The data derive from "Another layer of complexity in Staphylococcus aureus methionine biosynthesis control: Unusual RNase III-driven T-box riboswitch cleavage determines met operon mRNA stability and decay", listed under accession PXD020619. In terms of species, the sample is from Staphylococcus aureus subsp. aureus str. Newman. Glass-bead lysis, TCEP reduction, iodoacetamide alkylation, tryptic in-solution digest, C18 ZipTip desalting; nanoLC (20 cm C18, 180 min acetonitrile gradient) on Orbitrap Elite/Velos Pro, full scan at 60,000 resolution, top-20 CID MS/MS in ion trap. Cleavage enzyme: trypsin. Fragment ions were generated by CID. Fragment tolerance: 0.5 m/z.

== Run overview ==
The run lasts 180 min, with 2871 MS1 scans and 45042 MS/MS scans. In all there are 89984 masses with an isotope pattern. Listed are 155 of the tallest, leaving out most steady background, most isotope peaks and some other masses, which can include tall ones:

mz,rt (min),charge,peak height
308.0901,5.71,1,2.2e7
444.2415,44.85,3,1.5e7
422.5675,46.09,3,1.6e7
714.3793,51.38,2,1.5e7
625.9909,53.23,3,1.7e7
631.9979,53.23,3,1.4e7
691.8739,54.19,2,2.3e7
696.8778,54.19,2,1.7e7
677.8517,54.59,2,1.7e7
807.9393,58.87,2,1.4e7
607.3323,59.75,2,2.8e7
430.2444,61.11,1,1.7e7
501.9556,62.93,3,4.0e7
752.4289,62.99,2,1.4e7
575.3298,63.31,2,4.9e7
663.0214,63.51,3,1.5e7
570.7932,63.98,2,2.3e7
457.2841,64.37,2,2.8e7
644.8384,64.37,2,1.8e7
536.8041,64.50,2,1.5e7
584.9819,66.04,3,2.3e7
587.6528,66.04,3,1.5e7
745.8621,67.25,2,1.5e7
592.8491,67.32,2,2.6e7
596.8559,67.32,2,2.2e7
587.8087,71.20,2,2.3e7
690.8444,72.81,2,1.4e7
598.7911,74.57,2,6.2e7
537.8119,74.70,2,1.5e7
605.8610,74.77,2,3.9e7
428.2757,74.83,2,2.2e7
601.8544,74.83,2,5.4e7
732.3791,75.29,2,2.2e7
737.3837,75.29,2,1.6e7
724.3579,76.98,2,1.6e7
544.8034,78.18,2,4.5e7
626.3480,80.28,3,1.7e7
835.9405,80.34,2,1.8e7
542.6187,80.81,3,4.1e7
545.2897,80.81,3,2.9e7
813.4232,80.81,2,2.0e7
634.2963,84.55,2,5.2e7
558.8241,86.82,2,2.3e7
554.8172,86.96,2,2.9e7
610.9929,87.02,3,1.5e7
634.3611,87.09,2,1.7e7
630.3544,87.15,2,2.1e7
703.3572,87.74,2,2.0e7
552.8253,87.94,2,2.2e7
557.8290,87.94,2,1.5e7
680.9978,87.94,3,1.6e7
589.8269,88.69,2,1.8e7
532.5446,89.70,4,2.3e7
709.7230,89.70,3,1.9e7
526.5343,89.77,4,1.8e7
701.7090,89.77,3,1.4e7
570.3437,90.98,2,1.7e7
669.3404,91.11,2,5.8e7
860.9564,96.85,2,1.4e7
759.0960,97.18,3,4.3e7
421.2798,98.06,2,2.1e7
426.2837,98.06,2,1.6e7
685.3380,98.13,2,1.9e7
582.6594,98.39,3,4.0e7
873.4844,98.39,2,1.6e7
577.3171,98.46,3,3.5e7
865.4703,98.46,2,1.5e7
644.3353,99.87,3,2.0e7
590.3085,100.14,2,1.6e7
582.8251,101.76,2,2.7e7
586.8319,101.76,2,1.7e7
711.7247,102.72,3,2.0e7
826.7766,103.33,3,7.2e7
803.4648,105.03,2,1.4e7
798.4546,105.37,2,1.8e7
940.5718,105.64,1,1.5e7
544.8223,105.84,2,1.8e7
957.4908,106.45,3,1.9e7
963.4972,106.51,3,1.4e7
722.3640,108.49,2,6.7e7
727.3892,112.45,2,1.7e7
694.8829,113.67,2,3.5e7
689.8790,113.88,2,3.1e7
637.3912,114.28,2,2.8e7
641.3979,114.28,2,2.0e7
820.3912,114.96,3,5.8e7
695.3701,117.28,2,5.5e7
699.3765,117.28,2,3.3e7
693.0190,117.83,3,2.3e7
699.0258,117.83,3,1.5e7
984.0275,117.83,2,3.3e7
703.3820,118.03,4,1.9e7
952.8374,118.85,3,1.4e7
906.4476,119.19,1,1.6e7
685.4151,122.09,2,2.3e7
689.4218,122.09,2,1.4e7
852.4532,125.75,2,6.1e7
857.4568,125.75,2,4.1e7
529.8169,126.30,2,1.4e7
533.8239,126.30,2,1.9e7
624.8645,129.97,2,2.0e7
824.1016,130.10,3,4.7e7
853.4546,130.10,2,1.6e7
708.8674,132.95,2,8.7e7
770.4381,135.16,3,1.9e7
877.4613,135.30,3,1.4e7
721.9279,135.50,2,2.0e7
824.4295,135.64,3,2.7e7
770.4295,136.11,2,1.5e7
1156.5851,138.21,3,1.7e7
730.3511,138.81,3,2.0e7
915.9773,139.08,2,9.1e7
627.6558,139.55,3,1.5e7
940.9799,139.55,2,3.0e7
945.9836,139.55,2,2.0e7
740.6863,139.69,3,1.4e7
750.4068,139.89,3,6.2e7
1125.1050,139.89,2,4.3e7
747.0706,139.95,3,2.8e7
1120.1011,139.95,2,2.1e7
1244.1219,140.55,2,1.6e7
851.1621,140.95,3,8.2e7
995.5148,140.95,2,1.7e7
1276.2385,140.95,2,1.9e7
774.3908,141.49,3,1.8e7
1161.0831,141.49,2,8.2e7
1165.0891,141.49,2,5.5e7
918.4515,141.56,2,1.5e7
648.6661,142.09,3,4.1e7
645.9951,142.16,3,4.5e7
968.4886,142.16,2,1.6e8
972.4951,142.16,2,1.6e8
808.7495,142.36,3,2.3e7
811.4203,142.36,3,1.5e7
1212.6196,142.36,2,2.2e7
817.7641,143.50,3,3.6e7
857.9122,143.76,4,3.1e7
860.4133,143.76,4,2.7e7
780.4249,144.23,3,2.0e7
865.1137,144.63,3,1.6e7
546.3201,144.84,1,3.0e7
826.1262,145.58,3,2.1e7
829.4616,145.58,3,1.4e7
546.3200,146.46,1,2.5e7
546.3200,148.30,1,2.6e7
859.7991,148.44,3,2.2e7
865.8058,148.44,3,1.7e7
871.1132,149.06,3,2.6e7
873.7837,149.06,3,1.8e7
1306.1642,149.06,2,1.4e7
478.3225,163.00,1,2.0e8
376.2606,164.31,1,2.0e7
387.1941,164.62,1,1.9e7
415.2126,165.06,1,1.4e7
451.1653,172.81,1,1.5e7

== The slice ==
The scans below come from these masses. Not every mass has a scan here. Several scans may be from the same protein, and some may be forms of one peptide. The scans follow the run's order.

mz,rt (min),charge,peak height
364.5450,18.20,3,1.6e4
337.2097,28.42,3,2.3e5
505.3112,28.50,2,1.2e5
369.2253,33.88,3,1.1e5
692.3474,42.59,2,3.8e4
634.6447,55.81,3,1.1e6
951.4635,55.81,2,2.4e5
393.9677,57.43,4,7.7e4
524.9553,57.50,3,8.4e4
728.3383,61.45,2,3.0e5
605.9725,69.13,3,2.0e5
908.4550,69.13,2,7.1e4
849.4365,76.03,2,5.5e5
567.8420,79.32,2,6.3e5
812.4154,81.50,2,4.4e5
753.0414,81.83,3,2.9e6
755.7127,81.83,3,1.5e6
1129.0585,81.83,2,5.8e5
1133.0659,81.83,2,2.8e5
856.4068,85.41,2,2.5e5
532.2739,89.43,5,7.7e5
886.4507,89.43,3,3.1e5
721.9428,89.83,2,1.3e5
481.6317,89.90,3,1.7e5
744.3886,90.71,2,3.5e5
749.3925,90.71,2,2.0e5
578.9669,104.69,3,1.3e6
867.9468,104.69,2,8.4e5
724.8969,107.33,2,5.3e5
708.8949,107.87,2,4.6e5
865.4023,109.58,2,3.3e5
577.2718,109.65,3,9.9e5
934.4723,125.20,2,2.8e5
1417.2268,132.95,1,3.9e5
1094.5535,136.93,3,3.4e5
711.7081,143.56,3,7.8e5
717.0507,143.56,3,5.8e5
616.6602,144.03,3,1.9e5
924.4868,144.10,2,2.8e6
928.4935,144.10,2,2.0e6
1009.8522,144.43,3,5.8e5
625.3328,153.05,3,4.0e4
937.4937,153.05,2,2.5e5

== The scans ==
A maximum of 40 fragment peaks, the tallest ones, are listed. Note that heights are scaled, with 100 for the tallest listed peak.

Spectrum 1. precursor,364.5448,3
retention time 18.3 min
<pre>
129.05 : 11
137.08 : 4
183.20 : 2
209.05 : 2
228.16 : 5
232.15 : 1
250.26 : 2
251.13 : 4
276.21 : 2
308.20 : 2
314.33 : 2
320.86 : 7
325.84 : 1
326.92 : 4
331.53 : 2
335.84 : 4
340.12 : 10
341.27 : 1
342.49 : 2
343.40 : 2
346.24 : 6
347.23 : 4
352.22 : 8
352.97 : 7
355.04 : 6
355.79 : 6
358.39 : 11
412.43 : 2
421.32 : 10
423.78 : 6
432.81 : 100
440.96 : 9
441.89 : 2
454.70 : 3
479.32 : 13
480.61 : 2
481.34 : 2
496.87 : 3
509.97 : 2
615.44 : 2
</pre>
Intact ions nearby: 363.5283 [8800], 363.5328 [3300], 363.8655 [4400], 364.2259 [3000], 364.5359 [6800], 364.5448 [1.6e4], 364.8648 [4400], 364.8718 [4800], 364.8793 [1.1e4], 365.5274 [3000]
Leading candidate: VKPSETFKR, good
Source protein: Chaperone protein DnaJ (dnaJ, A6QHC2)
Interpreted peaks: y7++ (432.81) | b2 (228.16) | y8++ (496.87) | b4 (412.43) | b3-NH3 (308.20)

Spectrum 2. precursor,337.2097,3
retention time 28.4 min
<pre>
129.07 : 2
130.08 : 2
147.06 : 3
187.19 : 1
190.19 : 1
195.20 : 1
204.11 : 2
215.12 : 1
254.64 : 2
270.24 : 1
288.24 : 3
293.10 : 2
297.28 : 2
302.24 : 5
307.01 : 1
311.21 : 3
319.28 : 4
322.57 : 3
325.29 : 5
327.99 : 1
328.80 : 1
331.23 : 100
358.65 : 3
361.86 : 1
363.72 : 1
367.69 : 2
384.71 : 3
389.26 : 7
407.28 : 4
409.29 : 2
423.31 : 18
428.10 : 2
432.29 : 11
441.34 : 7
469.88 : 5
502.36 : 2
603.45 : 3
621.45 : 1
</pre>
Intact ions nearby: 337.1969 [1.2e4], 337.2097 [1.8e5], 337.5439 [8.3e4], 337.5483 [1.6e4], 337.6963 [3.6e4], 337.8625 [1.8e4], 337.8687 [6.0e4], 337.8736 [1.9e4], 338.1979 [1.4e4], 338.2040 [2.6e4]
Leading candidate: RLHTILEK, firm
Source protein: ATP-dependent protease ATPase subunit HslU (hslU, A6QGF4)
Interpreted peaks: prec-H2O+++ (331.23) | b7-H2O++ (423.31) | b7++ (432.29) | b3 (407.28) | y1 (147.06) | b5++ (311.21) | y4 (502.36) | b3++ (204.11) | b5 (621.45)

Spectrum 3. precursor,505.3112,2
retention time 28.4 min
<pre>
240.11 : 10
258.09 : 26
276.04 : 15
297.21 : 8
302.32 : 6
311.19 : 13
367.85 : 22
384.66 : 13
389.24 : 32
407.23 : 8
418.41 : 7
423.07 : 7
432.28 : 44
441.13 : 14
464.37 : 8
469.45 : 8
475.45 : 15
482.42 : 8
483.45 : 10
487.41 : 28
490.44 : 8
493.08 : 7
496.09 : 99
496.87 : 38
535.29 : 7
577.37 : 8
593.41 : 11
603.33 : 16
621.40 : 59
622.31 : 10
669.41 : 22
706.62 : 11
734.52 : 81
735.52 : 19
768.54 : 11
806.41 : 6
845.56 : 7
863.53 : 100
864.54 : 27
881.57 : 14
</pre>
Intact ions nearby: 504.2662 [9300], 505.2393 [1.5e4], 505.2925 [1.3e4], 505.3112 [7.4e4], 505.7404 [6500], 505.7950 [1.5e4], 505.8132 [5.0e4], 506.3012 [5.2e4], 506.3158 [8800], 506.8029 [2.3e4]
The same neutral mass as scan 2, at another charge and at about the same time. Recurring here: that scan's b3, b5, b5++ and b7++.
Leading candidate: RLHTILEK, firm
Source protein: ATP-dependent protease ATPase subunit HslU (hslU, A6QGF4)
Interpreted peaks: b7 (863.53) | prec-H2O++ (496.09) | b6 (734.52) | b5 (621.40) | b7++ (432.28) | y3 (389.24) | b7 isotope (864.54) | y2-H2O (258.09) | b6++ (367.85) | b6 isotope (735.52) | y5 (603.33) | y2 (276.04) | b5++ (311.19) | a5 (593.41) | b5 isotope (622.31) | b4-H2O (490.44) | b3 (407.23) | b7-H2O (845.56) | y7-H2O++ (418.41)

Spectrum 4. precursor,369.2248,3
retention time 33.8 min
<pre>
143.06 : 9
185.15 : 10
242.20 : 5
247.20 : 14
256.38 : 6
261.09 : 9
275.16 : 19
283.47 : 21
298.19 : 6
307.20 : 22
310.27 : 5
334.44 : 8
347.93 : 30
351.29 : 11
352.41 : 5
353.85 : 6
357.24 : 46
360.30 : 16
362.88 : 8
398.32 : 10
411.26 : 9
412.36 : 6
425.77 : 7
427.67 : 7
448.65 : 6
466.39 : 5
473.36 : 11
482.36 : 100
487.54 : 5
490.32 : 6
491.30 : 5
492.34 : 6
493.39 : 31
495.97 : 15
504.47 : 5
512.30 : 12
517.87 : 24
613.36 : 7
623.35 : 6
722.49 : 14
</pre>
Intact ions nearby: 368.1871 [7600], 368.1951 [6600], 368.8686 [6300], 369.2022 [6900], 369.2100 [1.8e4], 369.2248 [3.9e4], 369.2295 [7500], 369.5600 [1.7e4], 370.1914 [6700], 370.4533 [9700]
Leading candidate: AAIKPITTYK, firm
Source protein: 3-isopropylmalate dehydratase small subunit (leuD, A6QIQ6)
Interpreted peaks: y8++ (482.36) | y9++ (517.87) | y6 (722.49) | y4 (512.30) | y8-H2O++ (473.36) | b2 (143.06) | y3 (411.26) | y7++ (425.77) | b3 (256.38) | y2 (310.27)

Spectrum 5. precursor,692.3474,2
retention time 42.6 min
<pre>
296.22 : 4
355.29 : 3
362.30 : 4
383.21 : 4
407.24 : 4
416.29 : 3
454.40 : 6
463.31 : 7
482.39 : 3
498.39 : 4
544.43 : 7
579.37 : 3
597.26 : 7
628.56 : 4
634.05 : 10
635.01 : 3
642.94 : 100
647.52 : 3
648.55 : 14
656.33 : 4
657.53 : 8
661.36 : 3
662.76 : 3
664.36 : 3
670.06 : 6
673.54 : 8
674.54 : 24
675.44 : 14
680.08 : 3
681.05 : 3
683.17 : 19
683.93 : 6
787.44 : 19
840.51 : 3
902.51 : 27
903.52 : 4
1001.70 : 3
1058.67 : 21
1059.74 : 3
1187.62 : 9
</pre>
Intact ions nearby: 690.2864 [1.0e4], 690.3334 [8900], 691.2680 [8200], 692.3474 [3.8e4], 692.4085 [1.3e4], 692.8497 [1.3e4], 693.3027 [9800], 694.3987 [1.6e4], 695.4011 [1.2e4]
Leading candidate: VPEGVDNEQQIR, firm
Source protein: Chaperone protein DnaJ (dnaJ, A6QHC2)
Interpreted peaks: y11++ (642.94) | y7 (902.51) | y9 (1058.67) | prec-H2O++ (683.17) | y6 (787.44) | y11-H2O++ (634.05) | y10 (1187.62) | y5 (673.54) | b6 (597.26) | y4 (544.43) | a5 (454.40) | y7 isotope (903.52) | y5-NH3 (656.33) | b4 (383.21) | y3 (416.29) | b5 (482.39) | a4 (355.29) | y9 isotope (1059.74) | b6-H2O (579.37) | b8 (840.51) | y8 (1001.70)

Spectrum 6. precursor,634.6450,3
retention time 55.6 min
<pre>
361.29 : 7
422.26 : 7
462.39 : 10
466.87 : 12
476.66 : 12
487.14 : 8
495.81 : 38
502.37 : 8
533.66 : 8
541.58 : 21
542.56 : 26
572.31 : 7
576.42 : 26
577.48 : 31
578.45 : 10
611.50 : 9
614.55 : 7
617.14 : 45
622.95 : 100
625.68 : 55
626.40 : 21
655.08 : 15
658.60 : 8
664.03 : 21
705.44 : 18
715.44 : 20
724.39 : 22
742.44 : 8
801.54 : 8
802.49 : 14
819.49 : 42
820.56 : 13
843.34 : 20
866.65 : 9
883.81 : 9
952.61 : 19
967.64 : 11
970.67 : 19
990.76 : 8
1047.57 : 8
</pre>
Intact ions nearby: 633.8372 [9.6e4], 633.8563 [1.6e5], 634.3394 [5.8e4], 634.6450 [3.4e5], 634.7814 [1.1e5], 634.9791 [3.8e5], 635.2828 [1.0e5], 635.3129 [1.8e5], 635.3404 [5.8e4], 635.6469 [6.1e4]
Leading candidate: EAVKDAQLDINENTADR, firm
Source protein: 3-oxoacyl-[acyl-carrier-protein] synthase 2 (fabF, Q5TKS0)
Interpreted peaks: y7 (819.49) | y5 (576.42) | b10++ (542.56) | b7-H2O (724.39) | b12++ (664.03) | b9 (970.67) | b9-H2O (952.61) | y6 (705.44) | b12-H2O++ (655.08) | y7 isotope (820.56) | y8++ (466.87) | y4 (462.39) | b7 (742.44) | y9 (1047.57) | y7-H2O (801.54) | y3 (361.29) | b6 (614.55)

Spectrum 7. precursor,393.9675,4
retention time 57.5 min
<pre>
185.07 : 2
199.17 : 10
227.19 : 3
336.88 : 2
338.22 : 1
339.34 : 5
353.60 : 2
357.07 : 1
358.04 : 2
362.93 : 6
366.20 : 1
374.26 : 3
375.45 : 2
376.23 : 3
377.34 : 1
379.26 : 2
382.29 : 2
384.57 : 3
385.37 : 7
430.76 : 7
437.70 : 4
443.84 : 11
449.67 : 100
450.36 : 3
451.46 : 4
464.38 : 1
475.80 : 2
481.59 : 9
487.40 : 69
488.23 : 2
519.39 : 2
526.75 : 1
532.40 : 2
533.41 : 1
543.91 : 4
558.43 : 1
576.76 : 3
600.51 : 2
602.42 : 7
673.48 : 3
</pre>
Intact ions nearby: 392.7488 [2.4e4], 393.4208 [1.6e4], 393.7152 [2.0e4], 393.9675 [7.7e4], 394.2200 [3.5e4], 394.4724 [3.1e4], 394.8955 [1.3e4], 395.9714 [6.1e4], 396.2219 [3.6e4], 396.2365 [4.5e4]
Leading candidate: LIGHDIDHNALLNK, firm
Source protein: RecJ-like phosphoesterase (NWMN_1598, A0A0H3K906)
Interpreted peaks: y12+++ (449.67) | y4 (487.40) | y12-H2O+++ (443.84) | a2 (199.17) | y13-H2O+++ (481.59) | b8++ (451.46) | b10++ (543.91) | b2 (227.19) | y10++ (576.76) | y3 (374.26) | b11++ (600.51) | y9++ (519.39) | y4 isotope (488.23)

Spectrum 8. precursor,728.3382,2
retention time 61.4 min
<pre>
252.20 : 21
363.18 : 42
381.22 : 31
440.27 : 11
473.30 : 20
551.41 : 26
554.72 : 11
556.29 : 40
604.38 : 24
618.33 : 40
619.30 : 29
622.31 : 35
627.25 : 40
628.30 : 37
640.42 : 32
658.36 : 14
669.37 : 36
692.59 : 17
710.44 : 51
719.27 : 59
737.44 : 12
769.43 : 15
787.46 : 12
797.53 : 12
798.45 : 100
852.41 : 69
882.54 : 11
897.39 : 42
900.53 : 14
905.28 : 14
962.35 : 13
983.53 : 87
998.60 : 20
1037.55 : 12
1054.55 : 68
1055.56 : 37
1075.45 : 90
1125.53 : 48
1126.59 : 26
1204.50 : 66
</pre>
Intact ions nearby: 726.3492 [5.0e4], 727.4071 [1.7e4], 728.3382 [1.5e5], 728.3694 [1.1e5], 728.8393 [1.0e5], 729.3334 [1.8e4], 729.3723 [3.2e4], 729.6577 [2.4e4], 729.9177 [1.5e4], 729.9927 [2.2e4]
Leading candidate: AMQAAMDDAGIEPK[Label:13C(6)15N(2)], firm
Source protein: 3-oxoacyl-[acyl-carrier-protein] synthase 2 (fabF, Q5TKS0)
Interpreted peaks: b11 (1075.45) | y9 (983.53) | y8 (852.41) | y10 (1054.55) | b12 (1204.50) | y11 (1125.53) | y12++ (627.25) | y10 isotope (1055.56) | y6 (622.31) | y3 (381.22) | y11 isotope (1126.59) | y5 (551.41) | y6-H2O or b6 (604.38) | y2 (252.20) | b5 (473.30) | b9 (905.28) | b10 (962.35) | y7 (737.44) | y10-NH3 (1037.55)

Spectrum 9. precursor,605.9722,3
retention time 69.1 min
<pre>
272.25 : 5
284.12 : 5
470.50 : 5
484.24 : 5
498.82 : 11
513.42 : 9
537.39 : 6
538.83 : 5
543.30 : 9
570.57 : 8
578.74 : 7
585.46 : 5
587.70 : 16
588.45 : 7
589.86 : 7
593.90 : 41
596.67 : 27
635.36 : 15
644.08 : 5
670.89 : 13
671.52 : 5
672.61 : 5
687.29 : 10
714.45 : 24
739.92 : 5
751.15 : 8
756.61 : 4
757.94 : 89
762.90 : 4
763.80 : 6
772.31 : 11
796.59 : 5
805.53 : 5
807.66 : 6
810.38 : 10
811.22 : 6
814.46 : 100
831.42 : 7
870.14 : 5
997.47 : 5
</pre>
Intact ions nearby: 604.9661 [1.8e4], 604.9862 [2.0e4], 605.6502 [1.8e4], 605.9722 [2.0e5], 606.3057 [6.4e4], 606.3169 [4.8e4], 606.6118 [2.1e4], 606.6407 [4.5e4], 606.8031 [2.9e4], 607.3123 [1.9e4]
Leading candidate: STLSSAIMGHPSYEVTK[Label:13C(6)15N(2)], firm
Source protein: FeS assembly ATPase SufC (sufC, A0A0H3K7Q2)
Interpreted peaks: y15++ (814.46) | y14++ (757.94) | y13++ (714.45) | y11++ (635.36) | y12++ (670.89) | b15-H2O++ or b15-NH3++ (772.31) | y15+++ (543.30) | y9++ (513.42) | y10++ (578.74) | y4 (484.24) | b3-H2O (284.12) | b12++ (585.46)

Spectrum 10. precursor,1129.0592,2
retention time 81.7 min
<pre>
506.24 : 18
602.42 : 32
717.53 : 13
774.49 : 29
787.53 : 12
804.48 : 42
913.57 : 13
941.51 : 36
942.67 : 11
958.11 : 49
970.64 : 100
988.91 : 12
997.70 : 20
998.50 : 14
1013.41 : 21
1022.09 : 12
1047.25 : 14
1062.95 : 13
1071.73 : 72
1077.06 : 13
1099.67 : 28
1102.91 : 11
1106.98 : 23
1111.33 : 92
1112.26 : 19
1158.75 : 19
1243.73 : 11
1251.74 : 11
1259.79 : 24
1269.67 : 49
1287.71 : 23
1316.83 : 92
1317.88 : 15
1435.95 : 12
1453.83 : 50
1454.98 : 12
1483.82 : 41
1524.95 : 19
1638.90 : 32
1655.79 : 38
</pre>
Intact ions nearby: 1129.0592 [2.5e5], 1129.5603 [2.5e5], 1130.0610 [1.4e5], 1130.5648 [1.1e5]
Leading candidate: DVQYLNAHGTSTPVGDLNEVK, firm
Source protein: 3-oxoacyl-[acyl-carrier-protein] synthase 2 (fabF, Q5TKS0)
Interpreted peaks: y9 (970.64) | y13 (1316.83) | y10 (1071.73) | y14 (1453.83) | y18++ (958.11) | b12-H2O (1269.67) | b7 (804.48) | b14 (1483.82) | b16 (1655.79) | b8 (941.51) | y16 (1638.90) | y5 (602.42) | y7 (774.49) | b10 (1099.67) | y12 (1259.79) | b12 (1287.71) | y15 (1524.95) | y11 (1158.75) | b4 (506.24) | y13 isotope (1317.88) | a8 (913.57) | y6 (717.53) | b7-NH3 (787.53) | y19++ (1022.09) | y14 isotope (1454.98) | b8 isotope (942.67)

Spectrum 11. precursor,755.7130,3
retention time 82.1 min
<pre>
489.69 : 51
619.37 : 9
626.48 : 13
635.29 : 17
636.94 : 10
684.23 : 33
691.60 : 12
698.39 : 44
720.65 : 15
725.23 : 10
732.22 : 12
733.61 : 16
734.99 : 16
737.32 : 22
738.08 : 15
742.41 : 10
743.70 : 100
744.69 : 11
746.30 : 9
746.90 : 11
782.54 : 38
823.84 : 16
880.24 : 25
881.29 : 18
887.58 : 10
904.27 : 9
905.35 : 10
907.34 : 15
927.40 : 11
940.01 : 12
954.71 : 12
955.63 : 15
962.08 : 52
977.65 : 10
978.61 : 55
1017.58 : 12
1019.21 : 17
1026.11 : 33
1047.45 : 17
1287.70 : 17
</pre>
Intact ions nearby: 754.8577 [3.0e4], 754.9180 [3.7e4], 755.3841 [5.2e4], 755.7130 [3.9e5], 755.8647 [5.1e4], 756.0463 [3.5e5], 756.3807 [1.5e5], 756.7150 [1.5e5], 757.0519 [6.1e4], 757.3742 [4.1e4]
Against scan 10, this peptide measures about 8.01 Da heavier. Recurring here: scan 10's b12. Shifted by that mass, divided by the ion's charge: that scan's y7 to 782.54, y9 to 978.61, y18++ to 962.08, y19++ to 1026.11.
Leading candidate: DVQYLNAHGTSTPVGDLNEVK[Label:13C(6)15N(2)], good
Source protein: 3-oxoacyl-[acyl-carrier-protein] synthase 2 (fabF, Q5TKS0)
Interpreted peaks: y9 (978.61) | y18++ (962.08) | y7 (782.54) | y19++ (1026.11) | b12 (1287.70) | b14-H2O++ or b6 (733.61) | b14++ (742.41) | b5 (619.37)

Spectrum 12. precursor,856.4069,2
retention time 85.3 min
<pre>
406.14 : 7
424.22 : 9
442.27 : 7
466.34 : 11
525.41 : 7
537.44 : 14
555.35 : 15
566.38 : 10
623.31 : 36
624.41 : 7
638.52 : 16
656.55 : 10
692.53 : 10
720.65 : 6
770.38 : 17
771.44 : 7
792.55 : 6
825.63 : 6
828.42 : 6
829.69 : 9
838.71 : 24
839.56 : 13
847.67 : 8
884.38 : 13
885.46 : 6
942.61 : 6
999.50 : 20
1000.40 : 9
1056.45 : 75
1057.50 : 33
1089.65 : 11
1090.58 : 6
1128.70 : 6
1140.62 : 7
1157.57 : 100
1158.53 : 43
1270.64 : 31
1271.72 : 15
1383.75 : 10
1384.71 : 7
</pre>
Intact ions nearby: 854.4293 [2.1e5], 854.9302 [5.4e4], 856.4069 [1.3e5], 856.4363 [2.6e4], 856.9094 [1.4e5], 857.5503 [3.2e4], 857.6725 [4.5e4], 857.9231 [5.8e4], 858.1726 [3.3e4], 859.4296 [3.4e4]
Leading candidate: GASILITGDNFGC[Carbamidomethyl]GSSR, firm
Source protein: 3-isopropylmalate dehydratase small subunit (leuD, A6QIQ6)
Interpreted peaks: y11 (1157.57) | y10 (1056.45) | y11 isotope (1158.53) | y6 (623.31) | y10 isotope (1057.50) | y12 (1270.64) | y9 (999.50) | y7 (770.38) | b7-H2O (638.52) | y12 isotope (1271.72) | b6 (555.35) | b6-H2O (537.44) | y8 (884.38) | b11 (1089.65) | y13++ (692.53) | y13 (1383.75) | y5 (566.38) | b7 (656.55) | y9 isotope (1000.40) | b5-H2O (424.22) | prec-H2O++ (847.67) | b5 (442.27) | y6 isotope (624.41) | y7 isotope (771.44) | y11-NH3 (1140.62) | y13 isotope (1384.71) | y4 (406.14) | b11 isotope (1090.58) | y8 isotope (885.46) | y15++ (792.55) | b12-H2O (1128.70) | b10 (942.61)

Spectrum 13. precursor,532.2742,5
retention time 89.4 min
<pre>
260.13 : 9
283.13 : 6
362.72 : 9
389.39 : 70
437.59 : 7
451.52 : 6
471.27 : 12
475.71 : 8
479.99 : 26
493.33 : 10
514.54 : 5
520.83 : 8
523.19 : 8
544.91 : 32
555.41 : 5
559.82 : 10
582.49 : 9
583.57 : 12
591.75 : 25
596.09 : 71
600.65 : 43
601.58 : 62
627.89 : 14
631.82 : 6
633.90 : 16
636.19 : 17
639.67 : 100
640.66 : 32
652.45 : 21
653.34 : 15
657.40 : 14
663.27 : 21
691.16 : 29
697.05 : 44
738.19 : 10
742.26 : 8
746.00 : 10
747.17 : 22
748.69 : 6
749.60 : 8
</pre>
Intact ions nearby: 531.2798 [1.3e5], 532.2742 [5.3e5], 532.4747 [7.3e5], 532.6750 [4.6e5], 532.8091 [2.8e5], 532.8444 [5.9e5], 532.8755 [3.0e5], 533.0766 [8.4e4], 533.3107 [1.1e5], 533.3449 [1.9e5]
Leading candidate: VC[Carbamidomethyl]YFTANGITHIDYKDTELLKR, firm
Source protein: Small ribosomal subunit protein bS18 (rpsR, A6QE49)
Interpreted peaks: y16+++ (639.67) | y15+++ (601.58) | y18+++ or y11++ (697.05) | y13+++ (544.91) | b13++ (747.17) | y17+++ (663.27) | y9++ (583.57) | y19+++ (746.00) | y14+++ (582.49) | b2 (260.13) | b6 (742.26)

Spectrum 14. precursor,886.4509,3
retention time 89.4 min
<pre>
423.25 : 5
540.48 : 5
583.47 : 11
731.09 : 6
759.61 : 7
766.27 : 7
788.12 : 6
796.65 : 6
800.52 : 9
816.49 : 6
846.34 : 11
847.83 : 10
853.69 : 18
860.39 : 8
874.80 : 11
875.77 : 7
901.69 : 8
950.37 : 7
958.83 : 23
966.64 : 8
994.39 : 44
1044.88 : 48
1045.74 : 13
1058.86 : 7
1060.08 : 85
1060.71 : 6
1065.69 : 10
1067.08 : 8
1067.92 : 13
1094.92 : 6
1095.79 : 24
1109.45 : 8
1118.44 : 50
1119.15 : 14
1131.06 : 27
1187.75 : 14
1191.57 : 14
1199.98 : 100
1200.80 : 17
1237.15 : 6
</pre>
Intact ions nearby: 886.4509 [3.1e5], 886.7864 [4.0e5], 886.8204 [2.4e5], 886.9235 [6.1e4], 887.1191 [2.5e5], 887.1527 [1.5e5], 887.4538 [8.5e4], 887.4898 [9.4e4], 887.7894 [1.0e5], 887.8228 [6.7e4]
Leading candidate: VC[Carbamidomethyl]YFTANGITHIDYKDTELLKR, firm
Source protein: Small ribosomal subunit protein bS18 (rpsR, A6QE49)
Interpreted peaks: y20++ (1199.98) | y19++ (1118.44) | y18++ (1044.88) | y17++ (994.39) | y16++ (958.83) | y21+++ (853.69) | y9++ (583.47) | y20+++ (800.52) | y15++ (901.69) | y12++ (766.27) | y6 (759.61) | y13++ (816.49) | b3 (423.25)

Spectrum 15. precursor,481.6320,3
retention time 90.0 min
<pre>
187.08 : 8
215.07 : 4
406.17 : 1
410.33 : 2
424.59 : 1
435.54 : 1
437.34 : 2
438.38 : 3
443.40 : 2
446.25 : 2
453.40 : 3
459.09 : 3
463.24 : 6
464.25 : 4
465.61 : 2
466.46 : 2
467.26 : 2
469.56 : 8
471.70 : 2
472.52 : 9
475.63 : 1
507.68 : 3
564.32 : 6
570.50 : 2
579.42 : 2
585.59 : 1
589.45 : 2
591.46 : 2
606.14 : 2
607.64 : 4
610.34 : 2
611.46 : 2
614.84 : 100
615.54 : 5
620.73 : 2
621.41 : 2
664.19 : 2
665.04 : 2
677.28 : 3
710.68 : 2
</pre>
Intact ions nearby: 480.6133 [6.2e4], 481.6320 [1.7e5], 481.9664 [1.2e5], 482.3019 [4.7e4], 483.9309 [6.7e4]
Leading candidate: DVTIEAVK[Label:13C(6)15N(2)]PLLTK[Label:13C(6)15N(2)], firm
Source protein: Molybdenum cofactor biosynthesis protein B (moaB, P65406)
Interpreted peaks: y11++ (614.84) | b9-H2O++ (472.52) | a2 (187.08) | y10++ (564.32) | b2 (215.07) | y5 (579.42)

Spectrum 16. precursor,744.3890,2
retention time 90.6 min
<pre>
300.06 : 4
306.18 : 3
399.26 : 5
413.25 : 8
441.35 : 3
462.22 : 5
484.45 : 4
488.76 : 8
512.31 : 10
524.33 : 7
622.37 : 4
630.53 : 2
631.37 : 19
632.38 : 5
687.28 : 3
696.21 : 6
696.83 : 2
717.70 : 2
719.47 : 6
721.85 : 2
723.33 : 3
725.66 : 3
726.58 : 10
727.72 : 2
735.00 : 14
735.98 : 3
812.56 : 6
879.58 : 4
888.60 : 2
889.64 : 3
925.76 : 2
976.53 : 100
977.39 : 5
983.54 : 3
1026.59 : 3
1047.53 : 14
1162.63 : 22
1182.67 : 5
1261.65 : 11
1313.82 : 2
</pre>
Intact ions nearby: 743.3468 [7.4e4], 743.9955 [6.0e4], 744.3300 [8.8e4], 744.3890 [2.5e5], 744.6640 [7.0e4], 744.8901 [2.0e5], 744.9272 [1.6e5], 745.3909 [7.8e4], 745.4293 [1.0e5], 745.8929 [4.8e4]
Leading candidate: ILVDAPC[Carbamidomethyl]SGLGVMR, firm
Source protein: 16S rRNA (cytosine(967)-C(5))-methyltransferase (NWMN_1127, A0A0H3KCD6)
Interpreted peaks: y9 (976.53) | y11 (1162.63) | y12++ (631.37) | y10 (1047.53) | y12 (1261.65) | b5 (512.31) | a4 (413.25) | y9++ (488.76) | y10++ (524.33) | y7 (719.47) | y4 (462.22) | b12 (1182.67) | y9 isotope (977.39) | y6 (632.38) | y12-H2O++ (622.37) | y8 (879.58) | a5 (484.45) | b10 (1026.59) | y2 (306.18) | b4 (441.35) | b13 (1313.82)

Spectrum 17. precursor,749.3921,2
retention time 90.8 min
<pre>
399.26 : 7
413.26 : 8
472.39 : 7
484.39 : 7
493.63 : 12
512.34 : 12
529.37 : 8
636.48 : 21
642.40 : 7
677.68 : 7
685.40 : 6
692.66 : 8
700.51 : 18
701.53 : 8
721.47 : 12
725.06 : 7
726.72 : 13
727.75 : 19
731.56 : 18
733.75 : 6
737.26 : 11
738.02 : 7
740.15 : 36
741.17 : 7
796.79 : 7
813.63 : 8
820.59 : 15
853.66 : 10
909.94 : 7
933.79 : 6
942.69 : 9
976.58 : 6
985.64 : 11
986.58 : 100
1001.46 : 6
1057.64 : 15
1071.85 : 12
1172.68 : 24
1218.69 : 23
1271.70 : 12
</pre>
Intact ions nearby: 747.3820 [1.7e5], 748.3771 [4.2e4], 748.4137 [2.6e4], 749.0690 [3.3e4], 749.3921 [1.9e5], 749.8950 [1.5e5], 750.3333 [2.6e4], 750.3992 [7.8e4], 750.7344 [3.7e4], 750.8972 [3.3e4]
Compared with scan 16, the neutral mass is about 10.01 Da heavier. Shared peaks include that scan's b5. Moved by the same mass, divided by the ion's charge: that scan's y4 to 472.39, y6 to 642.40, y9 to 986.58, y10 to 1057.64, y10++ to 529.37.
Leading candidate: ILVDAPC[Carbamidomethyl]SGLGVMR[Label:13C(6)15N(4)], firm
Source protein: 16S rRNA (cytosine(967)-C(5))-methyltransferase (NWMN_1127, A0A0H3KCD6)
Interpreted peaks: y9 (986.58) | prec-H2O++ (740.15) | y11 (1172.68) | y12++ (636.48) | y10 (1057.64) | b5 (512.34) | y12 (1271.70) | y10++ (529.37) | a4 (413.26) | y6 (642.40) | a5 (484.39) | y4 (472.39)

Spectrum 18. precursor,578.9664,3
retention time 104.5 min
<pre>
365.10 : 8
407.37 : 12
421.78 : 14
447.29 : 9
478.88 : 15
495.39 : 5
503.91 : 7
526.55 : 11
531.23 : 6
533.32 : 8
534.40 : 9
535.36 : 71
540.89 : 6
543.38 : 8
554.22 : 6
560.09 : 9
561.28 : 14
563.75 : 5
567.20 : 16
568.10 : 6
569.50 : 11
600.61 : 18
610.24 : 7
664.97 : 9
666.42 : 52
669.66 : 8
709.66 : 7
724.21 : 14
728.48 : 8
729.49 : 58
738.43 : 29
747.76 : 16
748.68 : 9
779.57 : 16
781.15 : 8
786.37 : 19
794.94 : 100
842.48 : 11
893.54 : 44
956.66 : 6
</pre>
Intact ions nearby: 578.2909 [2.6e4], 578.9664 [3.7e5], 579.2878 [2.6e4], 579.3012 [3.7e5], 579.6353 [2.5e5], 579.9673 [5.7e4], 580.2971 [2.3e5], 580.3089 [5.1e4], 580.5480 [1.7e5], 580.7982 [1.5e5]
Leading candidate: REEGQEINLMQFIK, firm
Source protein: FeS assembly ATPase SufC (sufC, A0A0H3K7Q2)
Interpreted peaks: b13++ (794.94) | y4 (535.36) | b6 (729.49) | y5 (666.42) | y7 (893.54) | b12++ (738.43) | y6 (779.57) | b8++ (478.88) | b7++ (421.78) | y3 (407.37) | b9-H2O++ (526.55) | b7 (842.48) | b11++ (664.97) | y7++ (447.29) | y13-H2O++ (781.15) | y8++ (503.91) | b8 (956.66)

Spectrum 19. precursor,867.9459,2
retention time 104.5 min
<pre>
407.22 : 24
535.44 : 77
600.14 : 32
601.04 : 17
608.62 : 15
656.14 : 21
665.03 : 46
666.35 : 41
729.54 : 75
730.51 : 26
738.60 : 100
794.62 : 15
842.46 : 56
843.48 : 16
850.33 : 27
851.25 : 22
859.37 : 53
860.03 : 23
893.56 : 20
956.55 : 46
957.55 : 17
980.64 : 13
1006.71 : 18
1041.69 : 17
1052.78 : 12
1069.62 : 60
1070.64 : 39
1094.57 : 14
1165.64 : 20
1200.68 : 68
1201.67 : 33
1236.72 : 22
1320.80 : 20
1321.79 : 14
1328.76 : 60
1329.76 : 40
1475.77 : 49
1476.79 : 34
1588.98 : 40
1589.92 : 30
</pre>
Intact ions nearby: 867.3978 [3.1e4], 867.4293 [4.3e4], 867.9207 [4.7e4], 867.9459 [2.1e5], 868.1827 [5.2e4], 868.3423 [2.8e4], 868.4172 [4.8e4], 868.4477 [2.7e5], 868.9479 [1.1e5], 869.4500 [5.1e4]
The same neutral mass as scan 18, in a different charge state and at about the same time. The peaks in common include that scan's b7, b8, b11++, b12++, y3, y4, y5 and y7.
Leading candidate: REEGQEINLMQFIK, firm
Source protein: FeS assembly ATPase SufC (sufC, A0A0H3K7Q2)
Interpreted peaks: b12++ (738.60) | y4 (535.44) | b6 (729.54) | b10 (1200.68) | b9 (1069.62) | b11 (1328.76) | b7 (842.46) | prec-H2O++ (859.37) | b12 (1475.77) | b11++ (665.03) | b8 (956.55) | y5 (666.35) | b13 (1588.98) | b11 isotope (1329.76) | b9 isotope (1070.64) | b12 isotope (1476.79) | b10 isotope (1201.67) | b13 isotope (1589.92) | b6 isotope (730.51) | y3 (407.22) | y7 (893.56) | y11 (1320.80) | y8 (1006.71) | b8 isotope (957.55) | a9 (1041.69) | b7 isotope (843.48) | y11 isotope (1321.79)

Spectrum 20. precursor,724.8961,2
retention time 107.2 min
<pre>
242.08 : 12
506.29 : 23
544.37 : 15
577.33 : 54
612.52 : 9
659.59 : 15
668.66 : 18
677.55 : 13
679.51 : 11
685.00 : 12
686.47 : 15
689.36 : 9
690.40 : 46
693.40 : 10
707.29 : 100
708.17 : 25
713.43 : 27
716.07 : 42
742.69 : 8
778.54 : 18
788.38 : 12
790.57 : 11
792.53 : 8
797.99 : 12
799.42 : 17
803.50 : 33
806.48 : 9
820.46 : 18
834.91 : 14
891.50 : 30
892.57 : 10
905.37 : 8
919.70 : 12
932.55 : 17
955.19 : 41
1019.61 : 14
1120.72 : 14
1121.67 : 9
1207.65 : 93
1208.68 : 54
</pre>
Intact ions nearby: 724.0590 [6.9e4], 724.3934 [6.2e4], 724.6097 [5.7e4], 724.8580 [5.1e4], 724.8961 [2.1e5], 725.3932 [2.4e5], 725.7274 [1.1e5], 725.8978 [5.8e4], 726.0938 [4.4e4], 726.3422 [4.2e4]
Leading candidate: IQSTQALYELFK[Label:13C(6)15N(2)], firm
Source protein: Epimerase family protein SAV0769 (SAV0769, Q99VK8)
Interpreted peaks: y5 (707.29) | y10 (1207.65) | y10 isotope (1208.68) | y5-NH3 (690.40) | prec-H2O++ (716.07) | y7 (891.50) | y5 isotope (708.17) | y11++ (668.66) | y6 (820.46) | y4 (544.37) | y9 (1120.72) | y8 (1019.61) | b2 (242.08) | y7 isotope (892.57) | y9 isotope (1121.67) | y5-H2O (689.36) | b8 (905.37)

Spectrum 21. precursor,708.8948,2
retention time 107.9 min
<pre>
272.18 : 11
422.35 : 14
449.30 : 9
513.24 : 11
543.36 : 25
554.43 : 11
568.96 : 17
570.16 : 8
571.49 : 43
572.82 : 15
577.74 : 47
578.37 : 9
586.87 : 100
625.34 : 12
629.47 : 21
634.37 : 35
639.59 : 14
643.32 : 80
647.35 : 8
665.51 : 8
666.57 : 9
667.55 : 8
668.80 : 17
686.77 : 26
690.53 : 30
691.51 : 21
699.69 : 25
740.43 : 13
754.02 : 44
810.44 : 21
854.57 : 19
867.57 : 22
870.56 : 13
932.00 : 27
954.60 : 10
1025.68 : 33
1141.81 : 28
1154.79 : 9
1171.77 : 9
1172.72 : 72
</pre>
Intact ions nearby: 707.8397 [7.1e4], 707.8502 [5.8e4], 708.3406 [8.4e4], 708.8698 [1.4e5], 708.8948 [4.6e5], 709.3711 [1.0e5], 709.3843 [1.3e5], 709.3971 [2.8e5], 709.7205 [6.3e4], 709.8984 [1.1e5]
Leading candidate: SISTNK[Label:13C(6)15N(2)]DLSAFIL, firm
Source protein: ATP-dependent protease ATPase subunit HslU (hslU, A6QGF4)
Interpreted peaks: b11++ (586.87) | b12++ (643.32) | b11 (1172.72) | b10 (1025.68) | b8 (867.57) | b6 (639.59) | b9 (954.60) | b11-H2O (1154.79) | y12++ (665.51)

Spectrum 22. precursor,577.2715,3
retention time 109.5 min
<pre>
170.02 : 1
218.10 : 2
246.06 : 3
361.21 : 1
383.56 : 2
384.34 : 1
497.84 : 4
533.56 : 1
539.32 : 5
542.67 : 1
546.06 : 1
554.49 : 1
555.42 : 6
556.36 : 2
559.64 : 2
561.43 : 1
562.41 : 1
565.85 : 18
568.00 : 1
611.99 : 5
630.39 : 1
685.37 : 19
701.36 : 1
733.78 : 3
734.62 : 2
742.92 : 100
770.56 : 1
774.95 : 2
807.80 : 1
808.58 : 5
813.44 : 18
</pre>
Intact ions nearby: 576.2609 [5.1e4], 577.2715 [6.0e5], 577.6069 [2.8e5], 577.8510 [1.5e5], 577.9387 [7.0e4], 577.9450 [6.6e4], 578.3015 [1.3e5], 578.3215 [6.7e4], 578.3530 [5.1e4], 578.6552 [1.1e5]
Leading candidate: NMDFLDIDK[Label:13C(6)15N(2)]DMAQR[Label:13C(6)15N(4)], firm
Source protein: FeS assembly ATPase SufC (sufC, A0A0H3K7Q2)
Interpreted peaks: y12++ (742.92) | y11++ (685.37) | y9++ (555.42) | y10++ (611.99) | y13++ (808.58) | y8++ (497.84) | b2 (246.06) | a2 (218.10)

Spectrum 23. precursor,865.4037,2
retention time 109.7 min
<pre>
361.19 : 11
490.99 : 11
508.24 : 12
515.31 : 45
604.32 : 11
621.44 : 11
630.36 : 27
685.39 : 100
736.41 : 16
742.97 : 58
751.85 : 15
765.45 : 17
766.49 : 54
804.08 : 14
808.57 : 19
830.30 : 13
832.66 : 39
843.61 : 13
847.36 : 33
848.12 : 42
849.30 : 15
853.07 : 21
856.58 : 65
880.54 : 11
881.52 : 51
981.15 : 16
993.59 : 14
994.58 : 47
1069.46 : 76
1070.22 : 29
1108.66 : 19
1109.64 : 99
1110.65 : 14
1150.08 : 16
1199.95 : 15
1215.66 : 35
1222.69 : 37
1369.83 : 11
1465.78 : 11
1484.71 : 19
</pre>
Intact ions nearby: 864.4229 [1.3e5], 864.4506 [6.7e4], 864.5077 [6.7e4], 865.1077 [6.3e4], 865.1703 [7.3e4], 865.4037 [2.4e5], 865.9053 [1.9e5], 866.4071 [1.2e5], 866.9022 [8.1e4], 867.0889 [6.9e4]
The same neutral mass as scan 22, in a different charge state and at about the same time. Recurring here: that scan's y11++, y12++ and y13++.
Leading candidate: NMDFLDIDK[Label:13C(6)15N(2)]DMAQR[Label:13C(6)15N(4)], firm
Source protein: FeS assembly ATPase SufC (sufC, A0A0H3K7Q2)
Interpreted peaks: y11++ (685.39) | y9 (1109.64) | prec-H2O++ (856.58) | y12++ (742.97) | y6 (766.49) | y7 (881.52) | y8 (994.58) | y4 (515.31) | y10 (1222.69) | b10 (1215.66) | y5 (630.36) | y12 (1484.71) | y13++ (808.57) | b6 (736.41) | y9 isotope (1110.65) | b4 (508.24) | b3 (361.19) | b5-NH3 (604.32) | y11 (1369.83) | b5 (621.44)

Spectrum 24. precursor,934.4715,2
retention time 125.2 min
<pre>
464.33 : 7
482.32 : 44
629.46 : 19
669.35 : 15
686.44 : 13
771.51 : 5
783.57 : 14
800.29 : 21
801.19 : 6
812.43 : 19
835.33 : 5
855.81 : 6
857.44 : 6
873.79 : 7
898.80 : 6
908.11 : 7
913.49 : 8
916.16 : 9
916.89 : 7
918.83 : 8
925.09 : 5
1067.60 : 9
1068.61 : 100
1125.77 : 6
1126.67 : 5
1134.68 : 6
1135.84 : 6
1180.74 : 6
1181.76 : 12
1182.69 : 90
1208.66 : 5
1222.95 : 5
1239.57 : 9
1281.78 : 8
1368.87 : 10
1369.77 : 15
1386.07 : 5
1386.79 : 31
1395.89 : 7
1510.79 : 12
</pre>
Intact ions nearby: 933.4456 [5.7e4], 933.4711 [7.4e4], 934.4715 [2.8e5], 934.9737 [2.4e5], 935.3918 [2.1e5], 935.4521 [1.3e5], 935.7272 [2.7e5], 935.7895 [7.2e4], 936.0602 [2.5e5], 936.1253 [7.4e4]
Leading candidate: MILDNVNPNDLFPTEK[Label:13C(6)15N(2)], firm
Source protein: YokE-like PH domain-containing protein (NWMN_2196, A0A0H3KIA8)
Interpreted peaks: y9 (1068.61) | y10 (1182.69) | y4 (482.32) | b12 (1386.79) | b7 (800.29) | y5 (629.46) | y14++ (812.43) | b12-NH3 (1369.77) | b6-NH3 (669.35) | b7-NH3 (783.57) | b6 (686.44) | y13 (1510.79) | b12-H2O (1368.87) | b11 (1239.57) | y11 (1281.78) | y4-H2O (464.33) | y12 (1395.89) | y7 (857.44) | b7 isotope (801.19)

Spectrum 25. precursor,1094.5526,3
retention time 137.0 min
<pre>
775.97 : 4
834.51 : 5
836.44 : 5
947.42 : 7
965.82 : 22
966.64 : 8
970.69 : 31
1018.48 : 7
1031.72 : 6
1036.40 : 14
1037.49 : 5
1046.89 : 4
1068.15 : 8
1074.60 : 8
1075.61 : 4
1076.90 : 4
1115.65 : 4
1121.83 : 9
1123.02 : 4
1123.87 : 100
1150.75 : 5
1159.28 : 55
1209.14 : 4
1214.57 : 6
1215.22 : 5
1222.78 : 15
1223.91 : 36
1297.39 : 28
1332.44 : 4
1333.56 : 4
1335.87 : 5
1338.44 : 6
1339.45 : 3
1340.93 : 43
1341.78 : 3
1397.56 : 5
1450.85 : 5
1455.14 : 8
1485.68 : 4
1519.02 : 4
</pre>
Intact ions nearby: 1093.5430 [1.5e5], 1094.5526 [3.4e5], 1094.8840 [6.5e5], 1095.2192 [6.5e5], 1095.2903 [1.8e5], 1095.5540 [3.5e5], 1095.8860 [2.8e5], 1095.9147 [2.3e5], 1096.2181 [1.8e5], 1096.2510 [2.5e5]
Leading candidate: MLEDLSFEAPSMPNAVVDITPQYVDDK[Label:13C(6)15N(2)]LK[Label:13C(6)15N(2)], firm
Source protein: ATP-dependent protease ATPase subunit HslU (hslU, A6QGF4)
Interpreted peaks: y20++ (1123.87) | y21++ (1159.28) | y24++ (1340.93) | y22++ (1223.91) | y23++ (1297.39) | y10 (1222.78) | b9 (1036.40) | y9 (1121.83) | y26++ (1455.14) | b9-H2O (1018.48) | b8-H2O (947.42) | y18++ (1031.72) | y12 (1450.85) | b9 isotope (1037.49) | y11 (1335.87) | y25++ (1397.56) | b7 (836.44) | b10-H2O (1115.65) | y9 isotope (1123.02)

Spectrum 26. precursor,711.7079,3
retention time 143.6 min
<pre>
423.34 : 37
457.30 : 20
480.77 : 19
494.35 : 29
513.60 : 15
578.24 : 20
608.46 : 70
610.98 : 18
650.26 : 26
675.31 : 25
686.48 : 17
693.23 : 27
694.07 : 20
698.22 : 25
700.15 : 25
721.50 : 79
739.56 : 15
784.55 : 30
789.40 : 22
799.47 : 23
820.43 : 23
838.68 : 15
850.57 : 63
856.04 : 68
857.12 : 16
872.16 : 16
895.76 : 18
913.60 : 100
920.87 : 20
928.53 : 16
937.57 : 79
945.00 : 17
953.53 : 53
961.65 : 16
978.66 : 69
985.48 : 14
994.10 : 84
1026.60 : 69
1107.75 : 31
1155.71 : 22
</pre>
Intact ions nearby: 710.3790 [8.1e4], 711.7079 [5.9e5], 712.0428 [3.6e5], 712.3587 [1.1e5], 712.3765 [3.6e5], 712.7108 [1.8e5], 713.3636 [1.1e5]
Leading candidate: NIDKEIAEIEQEINAYLK, firm
Source protein: site-specific DNA-methyltransferase (adenine-specific) (hsdM, A0A0H3K971)
Interpreted peaks: b8 (913.60) | b17++ (994.10) | y6 (721.50) | b16++ (937.57) | y5 (608.46) | y8 (978.66) | b9 (1026.60) | b15++ (856.04) | y7 (850.57) | y16++ (953.53) | y3 (423.34) | y9 (1107.75) | b7 (784.55) | y4 (494.35) | y11++ (675.31) | b14++ (820.43) | b10 (1155.71) | b8++ (457.30) | y10++ (610.98) | b16-H2O++ (928.53) | y8-NH3 (961.65)

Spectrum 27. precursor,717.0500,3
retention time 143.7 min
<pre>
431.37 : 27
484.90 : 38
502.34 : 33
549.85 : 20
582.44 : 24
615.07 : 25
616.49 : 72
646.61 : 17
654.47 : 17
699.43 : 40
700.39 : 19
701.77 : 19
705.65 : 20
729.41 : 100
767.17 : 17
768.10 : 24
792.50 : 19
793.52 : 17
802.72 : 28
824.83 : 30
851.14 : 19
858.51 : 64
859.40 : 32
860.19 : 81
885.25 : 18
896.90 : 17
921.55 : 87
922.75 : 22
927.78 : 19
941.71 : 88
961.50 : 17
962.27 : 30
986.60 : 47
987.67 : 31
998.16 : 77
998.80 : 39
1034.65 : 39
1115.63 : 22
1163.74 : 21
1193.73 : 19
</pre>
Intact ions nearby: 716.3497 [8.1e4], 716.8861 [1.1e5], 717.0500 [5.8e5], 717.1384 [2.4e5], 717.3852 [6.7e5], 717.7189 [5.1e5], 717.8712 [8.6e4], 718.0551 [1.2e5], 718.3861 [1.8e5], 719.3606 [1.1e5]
Leading candidate: NIDK[Label:13C(6)15N(2)]EIAEIEQEINAYLK[Label:13C(6)15N(2)], firm
Source protein: site-specific DNA-methyltransferase (adenine-specific) (hsdM, A0A0H3K971)
Interpreted peaks: y6 (729.41) | b16++ (941.71) | b8 (921.55) | b15++ (860.19) | b17++ (998.16) | y5 (616.49) | y7 (858.51) | y8 (986.60) | b9 (1034.65) | y4 (502.34) | y7 isotope (859.40) | y8 isotope (987.67) | b14++ (824.83) | y3 (431.37) | y10++ (615.07) | b10++ (582.44) | y9 (1115.63) | b10 (1163.74) | b15-H2O++ (851.14) | b7 (792.50) | y16++ (961.50) | b11++ (646.61)

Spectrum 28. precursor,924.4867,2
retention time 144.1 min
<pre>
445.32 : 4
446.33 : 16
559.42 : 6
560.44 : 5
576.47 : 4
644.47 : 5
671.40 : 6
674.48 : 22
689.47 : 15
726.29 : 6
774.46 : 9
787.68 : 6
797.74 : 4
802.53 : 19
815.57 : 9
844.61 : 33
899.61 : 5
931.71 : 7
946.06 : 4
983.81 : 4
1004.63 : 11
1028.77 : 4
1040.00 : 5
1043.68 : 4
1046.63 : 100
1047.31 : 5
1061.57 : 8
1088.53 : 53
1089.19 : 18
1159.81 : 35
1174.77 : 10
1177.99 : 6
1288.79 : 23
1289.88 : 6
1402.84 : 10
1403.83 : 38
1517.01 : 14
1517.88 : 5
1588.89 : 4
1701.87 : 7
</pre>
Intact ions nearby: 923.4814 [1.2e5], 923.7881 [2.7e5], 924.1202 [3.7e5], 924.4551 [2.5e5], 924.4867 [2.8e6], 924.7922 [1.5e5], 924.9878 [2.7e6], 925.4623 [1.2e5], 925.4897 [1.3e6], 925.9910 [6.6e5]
Leading candidate: FAILDEIDSGLDIDALK, firm
Source protein: FeS assembly ATPase SufC (sufC, A0A0H3K7Q2)
Interpreted peaks: y10 (1046.63) | y13 (1403.83) | y11 (1159.81) | y8 (844.61) | y12 (1288.79) | y6 (674.48) | b7 (802.53) | y4 (446.33) | b6 (689.47) | y14 (1517.01) | b9 (1004.63) | b11 (1174.77) | b13 (1402.84) | y15++ (815.57) | a7 (774.46) | b10 (1061.57) | b16 (1701.87) | y9 (931.71) | y5 (559.42) | b6-H2O (671.40) | y7 (787.68) | b8-H2O (899.61) | b4 (445.32) | y10-H2O (1028.77) | b10-H2O (1043.68) | b15 (1588.89)

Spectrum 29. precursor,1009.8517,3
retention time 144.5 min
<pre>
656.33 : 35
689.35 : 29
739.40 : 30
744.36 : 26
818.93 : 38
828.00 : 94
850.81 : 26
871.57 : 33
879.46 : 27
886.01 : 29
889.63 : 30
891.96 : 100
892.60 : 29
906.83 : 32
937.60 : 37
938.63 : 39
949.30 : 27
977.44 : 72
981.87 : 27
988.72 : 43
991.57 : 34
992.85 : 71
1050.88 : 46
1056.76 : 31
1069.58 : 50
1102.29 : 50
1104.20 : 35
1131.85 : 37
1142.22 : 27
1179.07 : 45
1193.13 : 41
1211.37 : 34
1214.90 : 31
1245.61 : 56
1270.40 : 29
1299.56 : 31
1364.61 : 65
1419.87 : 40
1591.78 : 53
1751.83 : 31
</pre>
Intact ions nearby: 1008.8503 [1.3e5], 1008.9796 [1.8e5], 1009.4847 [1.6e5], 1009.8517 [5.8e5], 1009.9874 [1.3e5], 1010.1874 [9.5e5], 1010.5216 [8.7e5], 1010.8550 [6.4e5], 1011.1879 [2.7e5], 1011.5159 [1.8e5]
Leading candidate: ITEDVLEQFGIQPNEASQFVNTIADIK[Label:13C(6)15N(2)], tentative
Source protein: RecJ-like phosphoesterase (NWMN_1598, A0A0H3K906), if the peptide is right
Interpreted peaks: y16++ (891.96) | y15++ (828.00) | y18++ (977.44) | b11 (1245.61) | y19++ (1050.88) | y21++ (1179.07) | b18-H2O++ (991.57)

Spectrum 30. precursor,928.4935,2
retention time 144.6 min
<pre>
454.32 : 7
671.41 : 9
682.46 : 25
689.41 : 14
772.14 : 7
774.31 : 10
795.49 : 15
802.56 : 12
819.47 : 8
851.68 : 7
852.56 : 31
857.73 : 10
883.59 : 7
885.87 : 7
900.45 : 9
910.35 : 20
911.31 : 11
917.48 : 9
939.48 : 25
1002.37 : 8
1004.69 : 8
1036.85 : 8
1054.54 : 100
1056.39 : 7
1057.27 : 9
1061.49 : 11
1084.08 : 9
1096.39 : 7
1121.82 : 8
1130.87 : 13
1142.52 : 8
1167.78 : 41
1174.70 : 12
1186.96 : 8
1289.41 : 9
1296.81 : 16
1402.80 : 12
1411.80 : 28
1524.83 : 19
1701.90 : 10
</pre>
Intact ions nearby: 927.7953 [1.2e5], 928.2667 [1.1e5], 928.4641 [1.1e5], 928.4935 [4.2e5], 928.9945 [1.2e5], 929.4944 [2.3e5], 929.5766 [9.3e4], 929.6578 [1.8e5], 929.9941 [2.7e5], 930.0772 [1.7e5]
Against scan 28, the neutral mass is about 8.01 Da heavier. Shared peaks include scan 28's b6, b7, b9, b10, b11, b13 and b16. Moved by the same mass: scan 28's y4 to 454.32, y6 to 682.46, y7 to 795.49, y8 to 852.56, y9 to 939.48.
Leading candidate: FAILDEIDSGLDIDALK[Label:13C(6)15N(2)], firm
Source protein: FeS assembly ATPase SufC (sufC, A0A0H3K7Q2)
Interpreted peaks: y10 (1054.54) | y11 (1167.78) | y8 (852.56) | y13 (1411.80) | y6 (682.46) | y9 (939.48) | y14 (1524.83) | y12 (1296.81) | y7 (795.49) | b6 (689.41) | b7 (802.56) | b11 (1174.70) | b13 (1402.80) | b10 (1061.49) | b16 (1701.90) | b8 (917.48) | b6-H2O (671.41) | b9 (1004.69) | y15++ (819.47) | y4 (454.32)

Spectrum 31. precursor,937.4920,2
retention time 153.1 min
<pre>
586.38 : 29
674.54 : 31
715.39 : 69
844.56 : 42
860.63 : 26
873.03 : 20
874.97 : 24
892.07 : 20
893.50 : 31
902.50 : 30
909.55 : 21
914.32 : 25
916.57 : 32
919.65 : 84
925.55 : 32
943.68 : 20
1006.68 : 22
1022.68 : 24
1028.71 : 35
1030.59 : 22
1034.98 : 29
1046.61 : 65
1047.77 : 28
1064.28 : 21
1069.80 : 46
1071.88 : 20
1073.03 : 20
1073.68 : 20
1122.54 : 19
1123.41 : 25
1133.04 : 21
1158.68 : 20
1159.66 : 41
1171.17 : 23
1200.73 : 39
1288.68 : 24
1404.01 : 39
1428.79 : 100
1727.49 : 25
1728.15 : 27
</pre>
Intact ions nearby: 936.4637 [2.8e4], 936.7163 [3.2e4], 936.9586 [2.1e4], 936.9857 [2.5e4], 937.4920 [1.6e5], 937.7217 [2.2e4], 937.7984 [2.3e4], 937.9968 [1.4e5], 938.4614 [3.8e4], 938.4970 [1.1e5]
Relative to scan 28, this peptide measures about 26.01 Da heavier. Shared peaks include that scan's y6, y8, y10, y11 and y12. Moved by the same mass: that scan's b6 to 715.39, b9 to 1030.59, b11 to 1200.73, b13 to 1428.79.
Leading candidate: [Delta:H(2)C(2)]-FAILDEIDSGLDIDALK, good
Source protein: FeS assembly ATPase SufC (sufC, A0A0H3K7Q2)
Interpreted peaks: b13 (1428.79) | b6 (715.39) | y10 (1046.61) | y8 (844.56) | y11 (1159.66) | b11 (1200.73) | b8-H2O (925.55) | y6 (674.54) | b5 (586.38) | y10 isotope (1047.77) | y12 (1288.68) | b9 (1030.59) | b8 (943.68)

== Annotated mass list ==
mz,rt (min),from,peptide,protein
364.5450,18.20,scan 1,VKPSETFKR,dnaJ
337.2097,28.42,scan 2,RLHTILEK,hslU
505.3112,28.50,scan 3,RLHTILEK,hslU
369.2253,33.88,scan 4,AAIKPITTYK,leuD
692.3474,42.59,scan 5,VPEGVDNEQQIR,dnaJ
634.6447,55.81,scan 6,EAVKDAQLDINENTADR,fabF
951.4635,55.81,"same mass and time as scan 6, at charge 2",EAVKDAQLDINENTADR,fabF
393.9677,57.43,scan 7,LIGHDIDHNALLNK,RecJ-like phosphoesterase (A0A0H3K906)
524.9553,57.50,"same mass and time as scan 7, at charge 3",LIGHDIDHNALLNK,RecJ-like phosphoesterase (A0A0H3K906)
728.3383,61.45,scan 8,AMQAAMDDAGIEPK[Label:13C(6)15N(2)],fabF
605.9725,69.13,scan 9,STLSSAIMGHPSYEVTK[Label:13C(6)15N(2)],sufC
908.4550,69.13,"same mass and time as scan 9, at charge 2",STLSSAIMGHPSYEVTK[Label:13C(6)15N(2)],sufC
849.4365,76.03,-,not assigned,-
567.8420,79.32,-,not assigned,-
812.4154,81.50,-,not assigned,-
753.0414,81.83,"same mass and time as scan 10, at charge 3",DVQYLNAHGTSTPVGDLNEVK,fabF
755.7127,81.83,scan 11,DVQYLNAHGTSTPVGDLNEVK[Label:13C(6)15N(2)],fabF
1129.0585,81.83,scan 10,DVQYLNAHGTSTPVGDLNEVK,fabF
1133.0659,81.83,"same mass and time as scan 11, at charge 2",DVQYLNAHGTSTPVGDLNEVK[Label:13C(6)15N(2)],fabF
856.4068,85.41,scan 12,GASILITGDNFGC[Carbamidomethyl]GSSR,leuD
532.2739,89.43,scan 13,VC[Carbamidomethyl]YFTANGITHIDYKDTELLKR,rpsR
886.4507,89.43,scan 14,VC[Carbamidomethyl]YFTANGITHIDYKDTELLKR,rpsR
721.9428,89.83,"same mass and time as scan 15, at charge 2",DVTIEAVK[Label:13C(6)15N(2)]PLLTK[Label:13C(6)15N(2)],moaB
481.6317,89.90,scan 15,DVTIEAVK[Label:13C(6)15N(2)]PLLTK[Label:13C(6)15N(2)],moaB
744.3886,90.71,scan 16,ILVDAPC[Carbamidomethyl]SGLGVMR,16S rRNA (cytosine(967)-C(5))-methyltransferase (A0A0H3KCD6)
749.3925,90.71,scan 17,ILVDAPC[Carbamidomethyl]SGLGVMR[Label:13C(6)15N(4)],16S rRNA (cytosine(967)-C(5))-methyltransferase (A0A0H3KCD6)
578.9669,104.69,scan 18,REEGQEINLMQFIK,sufC
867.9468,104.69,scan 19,REEGQEINLMQFIK,sufC
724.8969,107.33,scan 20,IQSTQALYELFK[Label:13C(6)15N(2)],SAV0769
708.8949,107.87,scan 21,SISTNK[Label:13C(6)15N(2)]DLSAFIL,hslU
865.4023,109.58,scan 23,NMDFLDIDK[Label:13C(6)15N(2)]DMAQR[Label:13C(6)15N(4)],sufC
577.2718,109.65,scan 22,NMDFLDIDK[Label:13C(6)15N(2)]DMAQR[Label:13C(6)15N(4)],sufC
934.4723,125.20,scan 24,MILDNVNPNDLFPTEK[Label:13C(6)15N(2)],YokE-like PH domain-containing protein (A0A0H3KIA8)
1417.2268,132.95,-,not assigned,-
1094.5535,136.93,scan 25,MLEDLSFEAPSMPNAVVDITPQYVDDK[Label:13C(6)15N(2)]LK[Label:13C(6)15N(2)],hslU
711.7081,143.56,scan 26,NIDKEIAEIEQEINAYLK,hsdM
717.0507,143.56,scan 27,NIDK[Label:13C(6)15N(2)]EIAEIEQEINAYLK[Label:13C(6)15N(2)],hsdM
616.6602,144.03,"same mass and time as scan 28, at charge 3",FAILDEIDSGLDIDALK,sufC
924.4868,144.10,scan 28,FAILDEIDSGLDIDALK,sufC
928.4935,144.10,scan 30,FAILDEIDSGLDIDALK[Label:13C(6)15N(2)],sufC
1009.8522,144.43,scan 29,ITEDVLEQFGIQPNEASQFVNTIADIK[Label:13C(6)15N(2)] (uncertain),"RecJ-like phosphoesterase (A0A0H3K906), if the peptide is right"
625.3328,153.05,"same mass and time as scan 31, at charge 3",[Delta:H(2)C(2)]-FAILDEIDSGLDIDALK,sufC
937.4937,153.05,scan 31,[Delta:H(2)C(2)]-FAILDEIDSGLDIDALK,sufC

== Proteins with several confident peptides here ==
- Scans 1 and 5: 2 peptides of Chaperone protein DnaJ (dnaJ, A6QHC2). These scans cover residues 225-236 and 259-267 of its 379 residues.
- Scans 2, 3, 21 and 25: 3 peptides of ATP-dependent protease ATPase subunit HslU (hslU, A6QGF4). These scans cover residues 418-467 of its 467 residues.
- Scans 4 and 12: 2 peptides of 3-isopropylmalate dehydratase small subunit (leuD, A6QIQ6). These scans cover residues 2-11 and 70-86 of its 190 residues.
- Scans 6, 8, 10 and 11: 3 peptides of 3-oxoacyl-[acyl-carrier-protein] synthase 2 (fabF, Q5TKS0). These scans cover residues 78-94 and 276-310 of its 403 residues.
- Scans 9, 18, 19, 22, 23, 28, 30 and 31: 4 peptides of FeS assembly ATPase SufC (sufC, A0A0H3K7Q2). These scans cover residues 44-60, 110-123, 128-141 and 167-183 of its 253 residues.